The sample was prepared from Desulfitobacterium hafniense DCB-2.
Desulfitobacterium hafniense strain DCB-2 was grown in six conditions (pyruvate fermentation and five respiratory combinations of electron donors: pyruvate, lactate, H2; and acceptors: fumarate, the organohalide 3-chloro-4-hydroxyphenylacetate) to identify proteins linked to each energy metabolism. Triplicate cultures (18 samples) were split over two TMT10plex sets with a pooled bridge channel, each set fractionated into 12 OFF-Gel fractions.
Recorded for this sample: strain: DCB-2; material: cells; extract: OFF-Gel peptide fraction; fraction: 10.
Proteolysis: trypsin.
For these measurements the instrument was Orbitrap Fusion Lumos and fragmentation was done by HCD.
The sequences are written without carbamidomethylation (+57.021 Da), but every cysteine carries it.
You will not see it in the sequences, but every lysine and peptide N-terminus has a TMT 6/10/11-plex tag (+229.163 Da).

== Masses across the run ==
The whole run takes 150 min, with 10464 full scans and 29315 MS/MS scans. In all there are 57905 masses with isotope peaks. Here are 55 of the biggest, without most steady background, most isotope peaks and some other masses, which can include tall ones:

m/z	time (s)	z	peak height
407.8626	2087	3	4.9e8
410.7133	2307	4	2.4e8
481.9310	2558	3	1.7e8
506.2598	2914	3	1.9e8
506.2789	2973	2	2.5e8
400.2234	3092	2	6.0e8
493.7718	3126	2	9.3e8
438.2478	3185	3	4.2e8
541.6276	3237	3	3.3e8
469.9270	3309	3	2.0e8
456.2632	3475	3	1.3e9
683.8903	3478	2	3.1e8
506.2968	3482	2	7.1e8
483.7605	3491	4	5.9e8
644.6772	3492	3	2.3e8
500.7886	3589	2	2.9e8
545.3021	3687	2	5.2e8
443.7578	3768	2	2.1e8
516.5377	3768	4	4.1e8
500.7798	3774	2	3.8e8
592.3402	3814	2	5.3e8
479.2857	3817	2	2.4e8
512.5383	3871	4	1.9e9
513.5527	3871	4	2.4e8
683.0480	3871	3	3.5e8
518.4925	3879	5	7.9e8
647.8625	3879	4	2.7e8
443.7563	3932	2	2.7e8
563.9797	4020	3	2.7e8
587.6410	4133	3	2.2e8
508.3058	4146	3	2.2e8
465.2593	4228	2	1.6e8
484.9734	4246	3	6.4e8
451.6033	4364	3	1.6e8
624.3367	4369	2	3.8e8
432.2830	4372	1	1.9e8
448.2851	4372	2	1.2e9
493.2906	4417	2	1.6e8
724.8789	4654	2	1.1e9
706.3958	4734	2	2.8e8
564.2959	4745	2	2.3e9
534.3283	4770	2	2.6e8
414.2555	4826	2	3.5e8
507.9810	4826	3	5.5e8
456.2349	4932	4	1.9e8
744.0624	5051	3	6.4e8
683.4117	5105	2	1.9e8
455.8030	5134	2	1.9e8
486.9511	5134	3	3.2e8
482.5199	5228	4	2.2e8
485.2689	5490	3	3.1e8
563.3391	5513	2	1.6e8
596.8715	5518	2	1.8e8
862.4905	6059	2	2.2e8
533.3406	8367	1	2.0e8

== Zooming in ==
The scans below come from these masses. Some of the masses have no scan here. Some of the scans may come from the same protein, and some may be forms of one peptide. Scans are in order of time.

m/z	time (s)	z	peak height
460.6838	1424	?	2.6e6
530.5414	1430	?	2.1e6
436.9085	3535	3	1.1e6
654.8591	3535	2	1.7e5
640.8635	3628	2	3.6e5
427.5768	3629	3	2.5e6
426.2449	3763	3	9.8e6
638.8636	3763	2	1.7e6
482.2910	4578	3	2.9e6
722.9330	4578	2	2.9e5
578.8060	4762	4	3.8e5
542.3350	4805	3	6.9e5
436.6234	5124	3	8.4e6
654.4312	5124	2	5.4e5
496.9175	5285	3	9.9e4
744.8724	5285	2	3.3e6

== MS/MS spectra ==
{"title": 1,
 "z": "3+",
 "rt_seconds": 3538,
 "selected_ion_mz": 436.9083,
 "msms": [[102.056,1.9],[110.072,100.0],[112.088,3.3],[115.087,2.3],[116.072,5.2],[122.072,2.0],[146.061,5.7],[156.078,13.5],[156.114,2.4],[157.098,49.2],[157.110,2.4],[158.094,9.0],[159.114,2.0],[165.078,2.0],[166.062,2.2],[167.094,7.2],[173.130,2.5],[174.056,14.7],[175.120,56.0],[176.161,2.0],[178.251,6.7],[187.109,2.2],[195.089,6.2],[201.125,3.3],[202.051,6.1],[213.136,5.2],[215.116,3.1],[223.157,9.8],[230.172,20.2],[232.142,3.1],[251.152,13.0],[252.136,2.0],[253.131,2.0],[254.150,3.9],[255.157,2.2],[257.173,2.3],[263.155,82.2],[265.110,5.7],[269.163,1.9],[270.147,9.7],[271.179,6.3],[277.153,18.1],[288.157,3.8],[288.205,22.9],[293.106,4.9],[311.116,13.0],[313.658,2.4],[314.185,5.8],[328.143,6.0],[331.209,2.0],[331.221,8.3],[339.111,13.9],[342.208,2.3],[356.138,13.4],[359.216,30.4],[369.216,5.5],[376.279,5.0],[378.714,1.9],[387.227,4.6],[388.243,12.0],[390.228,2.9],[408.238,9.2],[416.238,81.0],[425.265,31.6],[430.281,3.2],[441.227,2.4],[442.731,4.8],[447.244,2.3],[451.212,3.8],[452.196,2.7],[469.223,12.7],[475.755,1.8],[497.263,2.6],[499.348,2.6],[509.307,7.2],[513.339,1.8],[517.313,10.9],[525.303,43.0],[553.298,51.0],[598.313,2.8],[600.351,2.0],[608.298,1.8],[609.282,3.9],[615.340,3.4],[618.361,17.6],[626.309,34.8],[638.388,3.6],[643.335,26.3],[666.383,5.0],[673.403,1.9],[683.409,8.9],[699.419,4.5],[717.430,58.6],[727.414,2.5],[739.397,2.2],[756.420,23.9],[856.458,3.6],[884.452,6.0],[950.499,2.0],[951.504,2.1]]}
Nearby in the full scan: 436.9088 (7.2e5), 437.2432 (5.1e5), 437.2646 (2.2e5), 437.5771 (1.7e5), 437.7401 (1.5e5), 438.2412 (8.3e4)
ID: EGHLW(diox)HLR
Conf.: highly likely, 90%
Fragment assignments: 110.072: imm H, 416.238: b2, 175.120: y1, 553.298: b3, 525.303: a3, 626.309: y4-NH3, 425.265: y3, 359.216: b1, 643.335: y4, 756.420: y5, 288.205: y2, 230.172: intact tag, 277.153: b3 2+, 356.138: internal-W(diox)H, 251.152: internal-HL, 469.223: internal-HLW(diox), 388.243: a2, 223.157: internal-HL-CO, 408.238: y3-NH3, 158.094: y1-NH3, 331.221: a1, 167.094: internal-GH-CO, 271.179: y2-NH3, 195.089: internal-GH, 884.452: b5, 328.143: internal-W(diox)H-CO, 213.136: y3 2+, 666.383: b4, 442.731: b5 2+, 638.388: a4, 856.458: a5, 112.088: imm R-NH3, 313.658: y4-NH3 2+, 157.110: y1-H2O, 447.244: y6 2+, 739.397: y5-NH3, 951.504: y7 isotope, 950.499: y7, 102.056: imm E, 378.714: y5 2+, 475.755: y7 2+

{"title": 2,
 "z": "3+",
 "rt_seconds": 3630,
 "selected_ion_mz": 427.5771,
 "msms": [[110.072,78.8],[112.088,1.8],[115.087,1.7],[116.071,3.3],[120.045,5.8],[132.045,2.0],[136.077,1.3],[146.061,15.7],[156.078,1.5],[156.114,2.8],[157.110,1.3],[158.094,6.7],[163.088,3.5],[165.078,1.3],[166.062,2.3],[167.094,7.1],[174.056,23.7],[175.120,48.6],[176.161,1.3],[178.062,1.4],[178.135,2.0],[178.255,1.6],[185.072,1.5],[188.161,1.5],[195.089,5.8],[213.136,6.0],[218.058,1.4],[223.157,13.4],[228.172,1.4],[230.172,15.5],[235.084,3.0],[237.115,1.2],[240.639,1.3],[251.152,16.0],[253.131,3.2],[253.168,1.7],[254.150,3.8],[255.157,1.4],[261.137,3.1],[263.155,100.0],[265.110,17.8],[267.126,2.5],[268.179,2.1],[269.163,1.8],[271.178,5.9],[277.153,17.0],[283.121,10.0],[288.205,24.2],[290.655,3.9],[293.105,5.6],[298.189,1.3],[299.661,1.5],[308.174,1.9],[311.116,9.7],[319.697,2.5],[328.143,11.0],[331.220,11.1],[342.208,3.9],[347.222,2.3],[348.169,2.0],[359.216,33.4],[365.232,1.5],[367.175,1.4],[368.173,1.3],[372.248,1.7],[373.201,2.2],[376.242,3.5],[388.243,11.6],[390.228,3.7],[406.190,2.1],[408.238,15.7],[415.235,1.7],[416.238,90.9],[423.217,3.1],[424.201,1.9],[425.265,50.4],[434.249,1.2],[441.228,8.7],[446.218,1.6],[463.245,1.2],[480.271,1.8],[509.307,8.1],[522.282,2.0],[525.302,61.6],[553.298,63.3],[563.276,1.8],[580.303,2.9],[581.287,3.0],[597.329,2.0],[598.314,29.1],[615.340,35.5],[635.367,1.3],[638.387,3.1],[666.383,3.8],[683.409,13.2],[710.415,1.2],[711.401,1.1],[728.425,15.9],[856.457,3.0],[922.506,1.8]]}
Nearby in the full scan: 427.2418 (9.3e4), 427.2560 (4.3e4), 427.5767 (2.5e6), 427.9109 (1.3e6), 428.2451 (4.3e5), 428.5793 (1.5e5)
Relative to scan 1, this peptide measures about 27.99 Da lighter. The peaks in common include that scan's b2, b3, b3 2+, b4, y1, y2, y3 and y3 2+. Moved by the same mass: scan 1's b5 to 856.457, y4 to 615.340, y5 to 728.425, y7 to 922.506.
ID: EGHLW(kyn)HLR
Conf.: highly likely, 90%
Fragment assignments: 416.238: b2, 110.072: imm H, 553.298: b3, 525.302: a3, 425.265: y3, 175.120: y1, 615.340: y4, 359.216: b1, 598.314: y4-NH3, 288.205: y2, 277.153: b3 2+, 251.152: internal-HL, 728.425: y5, 408.238: y3-NH3, 230.172: intact tag, 223.157: internal-HL-CO, 388.243: a2, 331.220: a1, 328.143: internal-W(kyn)H, 441.228: internal-HLW(kyn), 167.094: internal-GH-CO, 158.094: y1-NH3, 213.136: y3 2+, 271.178: y2-NH3, 195.089: internal-GH, 666.383: b4, 638.387: a4, 856.457: b5, 597.329: y4-H2O, 308.174: y4 2+, 112.088: imm R-NH3, 922.506: y7, 299.661: y4-NH3 2+, 157.110: y1-H2O, 711.401: y5-NH3

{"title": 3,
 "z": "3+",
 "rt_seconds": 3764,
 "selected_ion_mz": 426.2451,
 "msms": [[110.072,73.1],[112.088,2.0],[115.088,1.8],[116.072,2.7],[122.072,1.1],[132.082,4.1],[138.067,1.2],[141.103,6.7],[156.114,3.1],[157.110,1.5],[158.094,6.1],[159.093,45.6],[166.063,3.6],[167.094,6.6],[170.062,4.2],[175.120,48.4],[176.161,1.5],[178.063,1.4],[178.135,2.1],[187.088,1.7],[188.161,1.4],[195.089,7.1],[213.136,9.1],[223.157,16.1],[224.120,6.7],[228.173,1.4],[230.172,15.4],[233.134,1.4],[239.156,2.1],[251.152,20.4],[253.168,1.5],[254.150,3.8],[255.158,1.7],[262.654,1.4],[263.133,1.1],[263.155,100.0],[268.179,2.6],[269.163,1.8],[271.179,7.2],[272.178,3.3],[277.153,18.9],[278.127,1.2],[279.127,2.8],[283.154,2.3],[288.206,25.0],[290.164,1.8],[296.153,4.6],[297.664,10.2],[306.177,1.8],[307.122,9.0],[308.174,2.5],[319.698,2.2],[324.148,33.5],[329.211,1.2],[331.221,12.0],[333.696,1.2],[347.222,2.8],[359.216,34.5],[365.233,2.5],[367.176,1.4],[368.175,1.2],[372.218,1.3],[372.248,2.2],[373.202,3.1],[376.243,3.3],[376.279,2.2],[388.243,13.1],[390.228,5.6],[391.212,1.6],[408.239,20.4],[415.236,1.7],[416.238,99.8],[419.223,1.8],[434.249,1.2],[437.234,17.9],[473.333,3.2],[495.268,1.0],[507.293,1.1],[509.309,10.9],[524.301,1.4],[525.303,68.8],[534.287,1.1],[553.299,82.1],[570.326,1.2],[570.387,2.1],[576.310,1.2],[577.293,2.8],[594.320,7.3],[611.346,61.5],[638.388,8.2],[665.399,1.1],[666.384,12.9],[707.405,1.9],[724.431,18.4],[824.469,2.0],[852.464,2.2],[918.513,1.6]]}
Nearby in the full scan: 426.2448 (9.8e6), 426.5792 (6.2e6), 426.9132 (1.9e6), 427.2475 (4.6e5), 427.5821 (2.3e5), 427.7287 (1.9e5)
Compared with scan 2, this peptide measures about 4.00 Da lighter. The peaks in common include scan 2's b1, b2, b3, b3 2+, b4, y1, y2 and y3 2+. Moved by the same mass, divided by the ion's charge: scan 2's b5 to 852.464, y4 to 611.346, y4 2+ to 306.177, y5 to 724.431, y7 to 918.513.
ID: EGHLWHLR
Conf.: almost certain, 99%
Fragment assignments: 416.238: b2, 553.299: b3, 110.072: imm H, 525.303: a3, 611.346: y4, 175.120: y1, 159.093: imm W, 359.216: b1, 324.148: internal-WH, 288.206: y2, 408.239: y3-NH3, 251.152: internal-HL, 277.153: b3 2+, 724.431: y5, 437.234: internal-HLW, 223.157: internal-HL-CO, 230.172: intact tag, 388.243: a2, 666.384: b4, 331.221: a1, 297.664: y4-NH3 2+, 213.136: y3 2+, 638.388: a4, 594.320: y4-NH3, 271.179: y2-NH3, 195.089: internal-GH, 167.094: internal-GH-CO, 158.094: y1-NH3, 296.153: internal-WH-CO, 308.174: internal-GHL, 852.464: b5, 112.088: imm R-NH3, 824.469: a5, 707.405: y5-NH3, 306.177: y4 2+, 918.513: y7, 157.110: y1-H2O, 333.696: b4 2+, 495.268: b6 2+

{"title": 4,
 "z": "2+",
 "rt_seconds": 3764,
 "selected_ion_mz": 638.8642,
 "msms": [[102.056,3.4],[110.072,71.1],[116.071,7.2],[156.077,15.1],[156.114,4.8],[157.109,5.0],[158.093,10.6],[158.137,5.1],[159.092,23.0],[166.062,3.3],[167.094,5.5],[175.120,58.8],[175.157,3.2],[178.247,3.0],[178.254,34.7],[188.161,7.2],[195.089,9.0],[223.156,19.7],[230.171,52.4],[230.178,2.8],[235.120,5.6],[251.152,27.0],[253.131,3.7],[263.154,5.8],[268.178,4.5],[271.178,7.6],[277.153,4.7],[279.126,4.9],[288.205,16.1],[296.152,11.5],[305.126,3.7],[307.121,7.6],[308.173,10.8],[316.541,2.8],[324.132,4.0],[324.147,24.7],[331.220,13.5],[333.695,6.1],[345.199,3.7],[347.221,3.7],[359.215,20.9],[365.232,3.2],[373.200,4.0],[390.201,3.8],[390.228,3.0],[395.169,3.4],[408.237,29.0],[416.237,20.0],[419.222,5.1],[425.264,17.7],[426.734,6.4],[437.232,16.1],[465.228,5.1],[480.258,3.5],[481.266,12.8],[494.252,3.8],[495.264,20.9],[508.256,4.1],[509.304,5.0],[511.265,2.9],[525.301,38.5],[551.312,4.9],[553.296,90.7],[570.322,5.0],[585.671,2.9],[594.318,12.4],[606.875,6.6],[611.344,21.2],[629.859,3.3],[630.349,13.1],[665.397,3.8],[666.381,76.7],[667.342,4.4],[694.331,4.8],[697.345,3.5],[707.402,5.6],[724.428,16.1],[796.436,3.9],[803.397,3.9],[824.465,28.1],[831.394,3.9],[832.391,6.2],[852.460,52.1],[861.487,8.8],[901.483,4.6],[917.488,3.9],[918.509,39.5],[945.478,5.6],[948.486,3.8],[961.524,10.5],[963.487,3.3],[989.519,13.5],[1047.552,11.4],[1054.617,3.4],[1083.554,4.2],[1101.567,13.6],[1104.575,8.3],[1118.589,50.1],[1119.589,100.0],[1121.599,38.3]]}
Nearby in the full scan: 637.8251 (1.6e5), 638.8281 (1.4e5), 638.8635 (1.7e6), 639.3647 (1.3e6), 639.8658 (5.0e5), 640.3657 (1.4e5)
Same neutral mass as scan 3, at another charge and at about the same time. Recurring here: that scan's b4 2+, b5, b6 2+, y1, y2, y4, y5 and y7.
ID: EGHLWHLR
Conf.: almost certain, 99%
Fragment assignments: 553.296: b3, 666.381: b4, 110.072: imm H, 175.120: y1, 230.171: intact tag, 852.460: b5, 918.509: y7, 525.301: a3, 408.237: y3-NH3, 824.465: a5, 251.152: internal-HL, 324.147: internal-WH, 159.092: imm W, 611.344: y4, 495.264: b6 2+, 359.215: b1, 416.237: b2, 223.156: internal-HL-CO, 425.264: y3, 288.205: y2, 437.232: internal-HLW, 724.428: y5, 989.519: b6, 331.220: a1, 630.349: p-NH3 2+, 594.318: y4-NH3, 296.152: internal-WH-CO, 308.173: internal-GHL, 158.093: y1-NH3, 961.524: a6, 195.089: internal-GH, 861.487: y6, 271.178: y2-NH3, 426.734: b5 2+, 333.695: b4 2+, 707.402: y5-NH3, 167.094: internal-GH-CO, 157.109: y1-H2O, 901.483: y7-NH3, 494.252: internal-GHLW, 102.056: imm E, 629.859: p-H2O 2+

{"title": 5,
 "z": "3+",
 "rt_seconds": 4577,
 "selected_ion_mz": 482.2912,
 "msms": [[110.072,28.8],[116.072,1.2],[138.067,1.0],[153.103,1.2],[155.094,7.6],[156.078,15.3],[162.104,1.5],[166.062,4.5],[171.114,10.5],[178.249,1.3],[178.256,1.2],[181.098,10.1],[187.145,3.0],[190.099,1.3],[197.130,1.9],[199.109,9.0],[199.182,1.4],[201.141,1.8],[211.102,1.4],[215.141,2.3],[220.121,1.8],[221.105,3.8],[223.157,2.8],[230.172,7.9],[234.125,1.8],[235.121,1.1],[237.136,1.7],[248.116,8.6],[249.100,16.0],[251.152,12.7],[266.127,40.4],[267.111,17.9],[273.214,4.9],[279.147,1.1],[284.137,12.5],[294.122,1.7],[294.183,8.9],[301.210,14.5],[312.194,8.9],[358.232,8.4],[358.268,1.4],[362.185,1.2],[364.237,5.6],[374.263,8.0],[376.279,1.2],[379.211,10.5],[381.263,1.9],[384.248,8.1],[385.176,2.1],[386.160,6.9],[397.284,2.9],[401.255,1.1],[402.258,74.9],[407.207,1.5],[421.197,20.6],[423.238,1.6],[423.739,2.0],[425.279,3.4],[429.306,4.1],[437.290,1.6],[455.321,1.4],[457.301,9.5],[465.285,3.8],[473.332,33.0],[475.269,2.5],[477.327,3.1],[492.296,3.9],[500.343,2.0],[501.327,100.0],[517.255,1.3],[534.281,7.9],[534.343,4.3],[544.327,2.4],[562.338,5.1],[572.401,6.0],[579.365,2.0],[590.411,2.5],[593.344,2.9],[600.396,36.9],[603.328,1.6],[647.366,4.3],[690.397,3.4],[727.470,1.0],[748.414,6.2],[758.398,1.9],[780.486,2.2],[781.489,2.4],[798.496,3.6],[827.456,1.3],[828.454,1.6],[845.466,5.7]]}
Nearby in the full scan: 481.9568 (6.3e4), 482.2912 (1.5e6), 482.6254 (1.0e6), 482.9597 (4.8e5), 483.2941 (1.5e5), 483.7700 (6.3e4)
ID: ATVVPTIIHQH
Conf.: almost certain, 99%
Fragment assignments: 501.327: b3, 402.258: b2, 266.127: y2-H2O, 600.396: b4, 473.332: a3, 110.072: imm H, 421.197: y3, 267.111: y2-NH3, 156.078: y1, 301.210: b1, 251.152: internal-IH, 284.137: y2, 171.114: internal-PT-CO, 379.211: internal-IHQ, 181.098: internal-PT-H2O, 199.109: internal-PT, 294.183: internal-PTI-H2O, 312.194: internal-PTI, 384.248: b2-H2O, 374.263: a2, 230.172: intact tag, 534.281: y4, 748.414: y6, 572.401: a4, 845.466: y7, 364.237: internal-IIH, 562.338: internal-PTIIH, 273.214: a1, 647.366: y5, 492.296: internal-IIHQ, 465.285: internal-TIIH, 798.496: b6, 425.279: internal-PTII, 690.397: internal-PTIIHQ, 187.145: internal-TI-CO, 223.157: internal-IH-CO, 215.141: internal-TI, 780.486: b6-H2O, 197.130: internal-VP, 423.238: y7 2+, 211.102: y3 2+, 827.456: y7-H2O, 517.255: y4-NH3, 138.067: y1-H2O

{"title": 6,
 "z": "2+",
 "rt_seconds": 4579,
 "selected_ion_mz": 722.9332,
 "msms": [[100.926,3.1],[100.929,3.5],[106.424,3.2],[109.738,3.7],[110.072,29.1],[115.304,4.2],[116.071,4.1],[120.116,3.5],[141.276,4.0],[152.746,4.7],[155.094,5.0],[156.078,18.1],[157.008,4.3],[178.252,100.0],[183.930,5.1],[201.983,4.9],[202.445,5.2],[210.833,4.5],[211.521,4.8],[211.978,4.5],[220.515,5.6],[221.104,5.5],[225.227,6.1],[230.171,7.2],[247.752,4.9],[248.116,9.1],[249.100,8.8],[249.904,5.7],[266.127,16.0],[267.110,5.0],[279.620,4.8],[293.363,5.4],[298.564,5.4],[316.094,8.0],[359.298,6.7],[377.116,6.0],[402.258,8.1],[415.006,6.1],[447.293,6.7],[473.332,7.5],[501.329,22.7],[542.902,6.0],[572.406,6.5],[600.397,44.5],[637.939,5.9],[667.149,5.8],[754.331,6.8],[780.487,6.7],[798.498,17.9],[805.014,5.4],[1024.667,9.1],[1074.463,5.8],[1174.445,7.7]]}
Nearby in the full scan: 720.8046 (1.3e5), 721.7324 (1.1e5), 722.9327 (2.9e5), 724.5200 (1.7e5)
The same neutral mass as scan 5, in a different charge state and at about the same time. Shared peaks include that scan's b2, b3, b4, b6 and y1.
ID: ATVVPTIIHQH
Conf.: almost certain, 99%
Fragment assignments: 600.397: b4, 110.072: imm H, 501.329: b3, 156.078: y1, 798.498: b6, 266.127: y2-H2O, 1024.667: b8, 402.258: b2, 473.332: a3, 230.171: intact tag, 780.487: b6-H2O, 267.110: y2-NH3

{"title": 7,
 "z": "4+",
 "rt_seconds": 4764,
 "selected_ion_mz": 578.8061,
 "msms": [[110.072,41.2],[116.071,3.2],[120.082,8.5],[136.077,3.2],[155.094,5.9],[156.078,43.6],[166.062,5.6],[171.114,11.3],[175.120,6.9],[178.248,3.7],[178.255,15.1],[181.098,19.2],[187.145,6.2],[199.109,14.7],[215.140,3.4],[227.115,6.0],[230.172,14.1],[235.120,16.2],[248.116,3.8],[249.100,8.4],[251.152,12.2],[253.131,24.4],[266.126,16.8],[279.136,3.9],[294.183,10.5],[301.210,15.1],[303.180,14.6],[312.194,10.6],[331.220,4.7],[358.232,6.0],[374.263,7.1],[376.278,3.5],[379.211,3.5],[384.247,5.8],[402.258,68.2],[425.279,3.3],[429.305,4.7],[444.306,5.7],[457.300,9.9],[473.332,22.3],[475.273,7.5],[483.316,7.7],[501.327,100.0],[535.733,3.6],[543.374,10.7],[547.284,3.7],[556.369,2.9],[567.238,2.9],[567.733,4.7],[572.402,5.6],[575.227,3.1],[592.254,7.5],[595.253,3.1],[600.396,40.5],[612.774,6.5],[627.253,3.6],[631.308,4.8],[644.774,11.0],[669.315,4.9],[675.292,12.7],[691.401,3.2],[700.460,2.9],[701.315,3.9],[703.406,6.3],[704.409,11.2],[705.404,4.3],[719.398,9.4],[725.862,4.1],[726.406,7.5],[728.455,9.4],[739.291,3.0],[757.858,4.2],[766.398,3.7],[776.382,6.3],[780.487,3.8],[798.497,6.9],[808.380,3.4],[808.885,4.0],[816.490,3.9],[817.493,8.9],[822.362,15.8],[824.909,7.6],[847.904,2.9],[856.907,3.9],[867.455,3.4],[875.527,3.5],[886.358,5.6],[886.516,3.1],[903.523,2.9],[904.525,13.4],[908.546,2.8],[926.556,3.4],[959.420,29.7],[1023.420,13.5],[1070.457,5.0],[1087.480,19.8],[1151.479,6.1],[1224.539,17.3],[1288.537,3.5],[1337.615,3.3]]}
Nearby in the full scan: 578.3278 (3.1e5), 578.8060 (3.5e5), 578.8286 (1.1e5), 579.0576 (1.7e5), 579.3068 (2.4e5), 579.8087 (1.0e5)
Relative to scan 6, the neutral mass is about 867.34 Da heavier. Shared peaks include scan 6's b2, b3, b4 and b6. Moved by the same mass: scan 6's y1 to 1023.420 (y7 here).
ID: ATVVPTIIHQHFM(ox)CEQR
Conf.: almost certain, 99%
Fragment assignments: 501.327: b3, 402.258: b2, 110.072: imm H, 600.396: b4, 959.420: y7-CH4SO, 473.332: a3, 1087.480: y8-CH4SO, 181.098: internal-PT-H2O, 1224.539: y9-CH4SO, 266.126: internal-HQ, 822.362: y6-CH4SO, 301.210: b1, 199.109: internal-PT, 303.180: y2, 230.172: intact tag, 1023.420: y7, 675.292: y5-CH4SO, 251.152: internal-IH, 171.114: internal-PT-CO, 644.774: y9 2+, 312.194: internal-PTI, 294.183: internal-PTI-H2O, 120.082: imm F, 483.316: b3-H2O, 824.909: y13-CH4SO 2+, 592.254: y4, 374.263: a2, 175.120: y1, 798.497: b6, 612.774: y9-CH4SO 2+, 776.382: y12-CH4SO 2+, 187.145: internal-TI-CO, 1151.479: y8, 384.247: b2-H2O, 572.402: a4, 886.358: y6, 669.315: y10-CH4SO 2+, 567.733: y8-NH3 2+, 757.858: y11 2+, 725.862: y11-CH4SO 2+, 808.885: y12 2+ isotope, 701.315: y10 2+, 856.907: y13 2+, 780.487: b6-H2O, 1288.537: y9, 379.211: internal-IHQ, 808.380: y12 2+, 215.140: internal-TI, 425.279: internal-PTII, 575.227: y4-NH3, 739.291: y5, 567.238: y8-H2O 2+, 847.904: y13-H2O 2+

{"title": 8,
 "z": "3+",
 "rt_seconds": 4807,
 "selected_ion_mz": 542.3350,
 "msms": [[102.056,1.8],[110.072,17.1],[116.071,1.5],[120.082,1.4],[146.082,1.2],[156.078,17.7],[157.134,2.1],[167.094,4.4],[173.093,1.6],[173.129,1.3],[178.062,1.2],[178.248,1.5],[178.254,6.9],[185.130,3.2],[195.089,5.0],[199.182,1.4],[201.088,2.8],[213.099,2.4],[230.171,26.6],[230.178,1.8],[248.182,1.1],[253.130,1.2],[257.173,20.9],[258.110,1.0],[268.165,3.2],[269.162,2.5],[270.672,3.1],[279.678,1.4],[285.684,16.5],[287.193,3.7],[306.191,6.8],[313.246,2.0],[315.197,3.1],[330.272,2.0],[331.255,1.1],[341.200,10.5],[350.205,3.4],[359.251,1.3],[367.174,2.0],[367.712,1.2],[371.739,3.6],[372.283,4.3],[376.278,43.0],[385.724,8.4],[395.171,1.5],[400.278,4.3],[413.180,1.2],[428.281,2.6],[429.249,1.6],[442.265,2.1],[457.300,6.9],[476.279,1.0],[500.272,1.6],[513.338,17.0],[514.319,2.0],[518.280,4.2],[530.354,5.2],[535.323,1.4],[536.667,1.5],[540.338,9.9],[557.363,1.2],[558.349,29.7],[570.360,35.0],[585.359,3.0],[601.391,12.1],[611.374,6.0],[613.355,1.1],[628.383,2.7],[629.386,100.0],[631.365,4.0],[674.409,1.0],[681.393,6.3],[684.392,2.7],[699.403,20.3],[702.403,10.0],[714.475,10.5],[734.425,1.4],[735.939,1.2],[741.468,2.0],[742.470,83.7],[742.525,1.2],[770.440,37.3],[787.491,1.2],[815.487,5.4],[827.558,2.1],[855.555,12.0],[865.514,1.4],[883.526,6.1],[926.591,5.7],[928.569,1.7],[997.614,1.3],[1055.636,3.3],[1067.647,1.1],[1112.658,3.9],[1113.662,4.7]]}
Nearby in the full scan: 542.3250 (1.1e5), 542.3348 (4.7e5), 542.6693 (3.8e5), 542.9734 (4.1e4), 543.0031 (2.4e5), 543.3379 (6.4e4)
ID: GIGTALIAEGHK
Conf.: almost certain, 99%
Fragment assignments: 629.386: b5, 742.470: b6, 376.278: y1, 770.440: y5, 570.360: y3, 558.349: b4, 230.171: intact tag, 257.173: y2 2+, 699.403: y4, 110.072: imm H, 513.338: y2, 285.684: y3 2+, 601.391: a5, 855.555: b7, 341.200: y4-H2O 2+, 714.475: a6, 540.338: b4-H2O, 385.724: y5 2+, 457.300: b3, 681.393: y4-H2O, 883.526: y6, 611.374: b5-H2O, 926.591: b8, 530.354: a4, 195.089: internal-GH, 1113.662: b10 isotope, 167.094: internal-GH-CO, 372.283: a2, 400.278: b2, 1112.658: b10, 287.193: b1, 350.205: y4 2+, 1055.636: b9, 185.130: internal-AL, 201.088: internal-AE, 827.558: a7, 157.134: internal-AL-CO, 442.265: y6 2+, 102.056: imm E, 173.093: internal-TA, 395.171: internal-AEGH, 865.514: y6-H2O, 359.251: y1-NH3, 1067.647: y8, 258.110: internal-AEG

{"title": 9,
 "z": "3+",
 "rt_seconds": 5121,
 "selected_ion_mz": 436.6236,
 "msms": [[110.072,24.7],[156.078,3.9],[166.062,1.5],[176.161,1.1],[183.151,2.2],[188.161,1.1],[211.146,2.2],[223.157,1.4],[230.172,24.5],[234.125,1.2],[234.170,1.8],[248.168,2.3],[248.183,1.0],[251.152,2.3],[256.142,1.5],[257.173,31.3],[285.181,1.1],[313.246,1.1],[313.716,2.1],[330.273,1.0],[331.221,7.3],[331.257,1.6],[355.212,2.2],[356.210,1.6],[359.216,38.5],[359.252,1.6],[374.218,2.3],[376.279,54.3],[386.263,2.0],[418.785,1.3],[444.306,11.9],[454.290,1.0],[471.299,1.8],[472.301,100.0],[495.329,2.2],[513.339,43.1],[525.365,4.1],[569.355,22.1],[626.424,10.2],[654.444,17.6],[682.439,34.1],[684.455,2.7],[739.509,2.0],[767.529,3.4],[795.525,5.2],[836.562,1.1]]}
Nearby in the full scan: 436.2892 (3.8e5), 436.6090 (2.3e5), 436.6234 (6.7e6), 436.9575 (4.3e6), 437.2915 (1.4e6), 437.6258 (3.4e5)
ID: ELPLLHK
Conf.: almost certain, 99%
Fragment assignments: 472.301: b2, 376.279: y1, 513.339: y2, 359.216: b1, 682.439: b4, 257.173: y2 2+, 110.072: imm H, 230.172: intact tag, 569.355: b3, 654.444: a4, 444.306: a2, 626.424: y3, 331.221: a1, 795.525: b5, 767.529: a5, 251.152: internal-LH, 211.146: internal-LP, 183.151: internal-LP-CO, 495.329: y2-H2O, 313.716: y3 2+, 739.509: y4, 359.252: y1-NH3, 223.157: internal-LH-CO, 418.785: y5 2+, 836.562: y5, 454.290: b2-H2O

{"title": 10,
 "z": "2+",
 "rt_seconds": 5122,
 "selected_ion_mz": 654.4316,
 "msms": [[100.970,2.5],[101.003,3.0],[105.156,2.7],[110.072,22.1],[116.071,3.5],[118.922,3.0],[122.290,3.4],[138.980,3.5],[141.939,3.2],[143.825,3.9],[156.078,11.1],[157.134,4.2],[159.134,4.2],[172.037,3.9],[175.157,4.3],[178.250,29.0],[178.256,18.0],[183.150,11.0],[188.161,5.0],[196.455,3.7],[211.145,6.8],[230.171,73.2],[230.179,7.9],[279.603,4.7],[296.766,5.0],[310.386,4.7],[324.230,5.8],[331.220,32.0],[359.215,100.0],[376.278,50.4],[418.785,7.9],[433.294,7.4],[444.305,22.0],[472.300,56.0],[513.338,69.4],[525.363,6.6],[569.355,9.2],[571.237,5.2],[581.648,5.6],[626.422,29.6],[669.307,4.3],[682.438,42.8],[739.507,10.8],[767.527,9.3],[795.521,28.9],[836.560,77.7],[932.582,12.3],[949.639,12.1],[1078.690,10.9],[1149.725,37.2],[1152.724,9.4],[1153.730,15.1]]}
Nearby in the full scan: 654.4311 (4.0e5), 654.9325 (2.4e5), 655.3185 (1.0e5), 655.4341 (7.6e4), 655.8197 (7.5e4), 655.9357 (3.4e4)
The same neutral mass as scan 9, at another charge and at about the same time. Shared peaks include that scan's b4, b5, y1, y2, y3, y4, y5 and y5 2+.
ID: ELPLLHK
Conf.: almost certain, 99%
Fragment assignments: 359.215: b1, 836.560: y5, 230.171: intact tag, 513.338: y2, 472.300: b2, 376.278: y1, 682.438: b4, 331.220: a1, 626.422: y3, 795.521: b5, 110.072: imm H, 444.305: a2, 932.582: b6, 949.639: y6, 183.150: internal-LP-CO, 739.507: y4, 767.527: a5, 569.355: b3, 418.785: y5 2+, 211.145: internal-LP, 324.230: internal-LPL

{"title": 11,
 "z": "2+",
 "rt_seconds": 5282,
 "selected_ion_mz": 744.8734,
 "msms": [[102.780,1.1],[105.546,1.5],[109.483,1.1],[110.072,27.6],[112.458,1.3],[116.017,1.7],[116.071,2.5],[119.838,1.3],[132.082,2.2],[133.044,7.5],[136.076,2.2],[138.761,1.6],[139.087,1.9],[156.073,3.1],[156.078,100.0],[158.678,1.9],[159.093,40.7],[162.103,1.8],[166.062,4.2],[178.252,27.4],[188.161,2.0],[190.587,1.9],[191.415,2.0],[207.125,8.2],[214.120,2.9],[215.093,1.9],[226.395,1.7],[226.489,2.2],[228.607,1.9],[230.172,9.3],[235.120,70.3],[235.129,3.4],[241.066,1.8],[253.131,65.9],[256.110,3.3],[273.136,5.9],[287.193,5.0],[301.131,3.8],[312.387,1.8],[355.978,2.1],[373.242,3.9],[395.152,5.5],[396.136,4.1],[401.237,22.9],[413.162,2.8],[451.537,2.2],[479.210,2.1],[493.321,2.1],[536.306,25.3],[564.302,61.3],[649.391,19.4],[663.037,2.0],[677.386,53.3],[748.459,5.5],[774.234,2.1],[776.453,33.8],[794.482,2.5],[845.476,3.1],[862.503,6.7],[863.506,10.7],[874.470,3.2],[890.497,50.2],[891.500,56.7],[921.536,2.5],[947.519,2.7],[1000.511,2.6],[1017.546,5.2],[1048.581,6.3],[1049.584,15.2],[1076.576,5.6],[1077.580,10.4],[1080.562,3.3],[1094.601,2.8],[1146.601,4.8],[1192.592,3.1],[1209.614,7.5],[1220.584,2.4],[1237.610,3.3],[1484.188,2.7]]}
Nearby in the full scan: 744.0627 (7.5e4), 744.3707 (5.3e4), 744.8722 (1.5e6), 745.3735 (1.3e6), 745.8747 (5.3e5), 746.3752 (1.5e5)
ID: GNYIVNWCPH
Conf.: almost certain, 99%
Fragment assignments: 156.078: y1, 235.120: y2-H2O, 253.131: y2, 564.302: b3, 891.500: b6 isotope, 677.386: b4, 890.497: b6, 159.093: imm W, 776.453: b5, 110.072: imm H, 536.306: a3, 401.237: b2, 649.391: a4, 230.172: intact tag, 133.044: imm C(cam), 862.503: a6, 1048.581: a7, 273.136: internal-NW-CO, 1076.576: b7, 395.152: y3-H2O, 748.459: a5, 287.193: b1, 373.242: a2, 301.131: internal-NW, 214.120: internal-VN, 413.162: y3, 136.076: imm Y

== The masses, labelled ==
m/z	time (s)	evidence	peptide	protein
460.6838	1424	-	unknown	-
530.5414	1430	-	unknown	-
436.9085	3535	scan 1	EGHLW(diox)HLR	valS
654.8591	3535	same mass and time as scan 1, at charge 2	EGHLW(diox)HLR	valS
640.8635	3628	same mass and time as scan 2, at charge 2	EGHLW(kyn)HLR	valS
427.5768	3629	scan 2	EGHLW(kyn)HLR	valS
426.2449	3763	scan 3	EGHLWHLR	valS
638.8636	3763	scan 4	EGHLWHLR	valS
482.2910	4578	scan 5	ATVVPTIIHQH	DEAD/DEAH box helicase domain protein (B8FYM7)
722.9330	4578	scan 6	ATVVPTIIHQH	DEAD/DEAH box helicase domain protein (B8FYM7)
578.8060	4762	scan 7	ATVVPTIIHQHFM(ox)CEQR	DEAD/DEAH box helicase domain protein (B8FYM7)
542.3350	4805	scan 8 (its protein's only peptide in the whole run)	GIGTALIAEGHK	GCN5-related N-acetyltransferase (B8FU72) (rests on one peptide)
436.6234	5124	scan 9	ELPLLHK	DEAD/DEAH box helicase domain protein (B8FYM7)
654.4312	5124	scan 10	ELPLLHK	DEAD/DEAH box helicase domain protein (B8FYM7)
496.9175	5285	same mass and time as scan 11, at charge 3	GNYIVNWCPH	valS
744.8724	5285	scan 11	GNYIVNWCPH	valS

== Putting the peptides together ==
- Scans 1, 2, 3, 4 and 11: 2 peptides of Valine--tRNA ligase (valS, B8FVG4). These scans cover residues 174-183 and 199-206 of its 881 residues.
- Scans 5, 6, 7, 9 and 10: 3 peptides of DEAD/DEAH box helicase domain protein (Dhaf_2927, B8FYM7). These scans cover residues 217-233 and 356-362 of its 443 residues.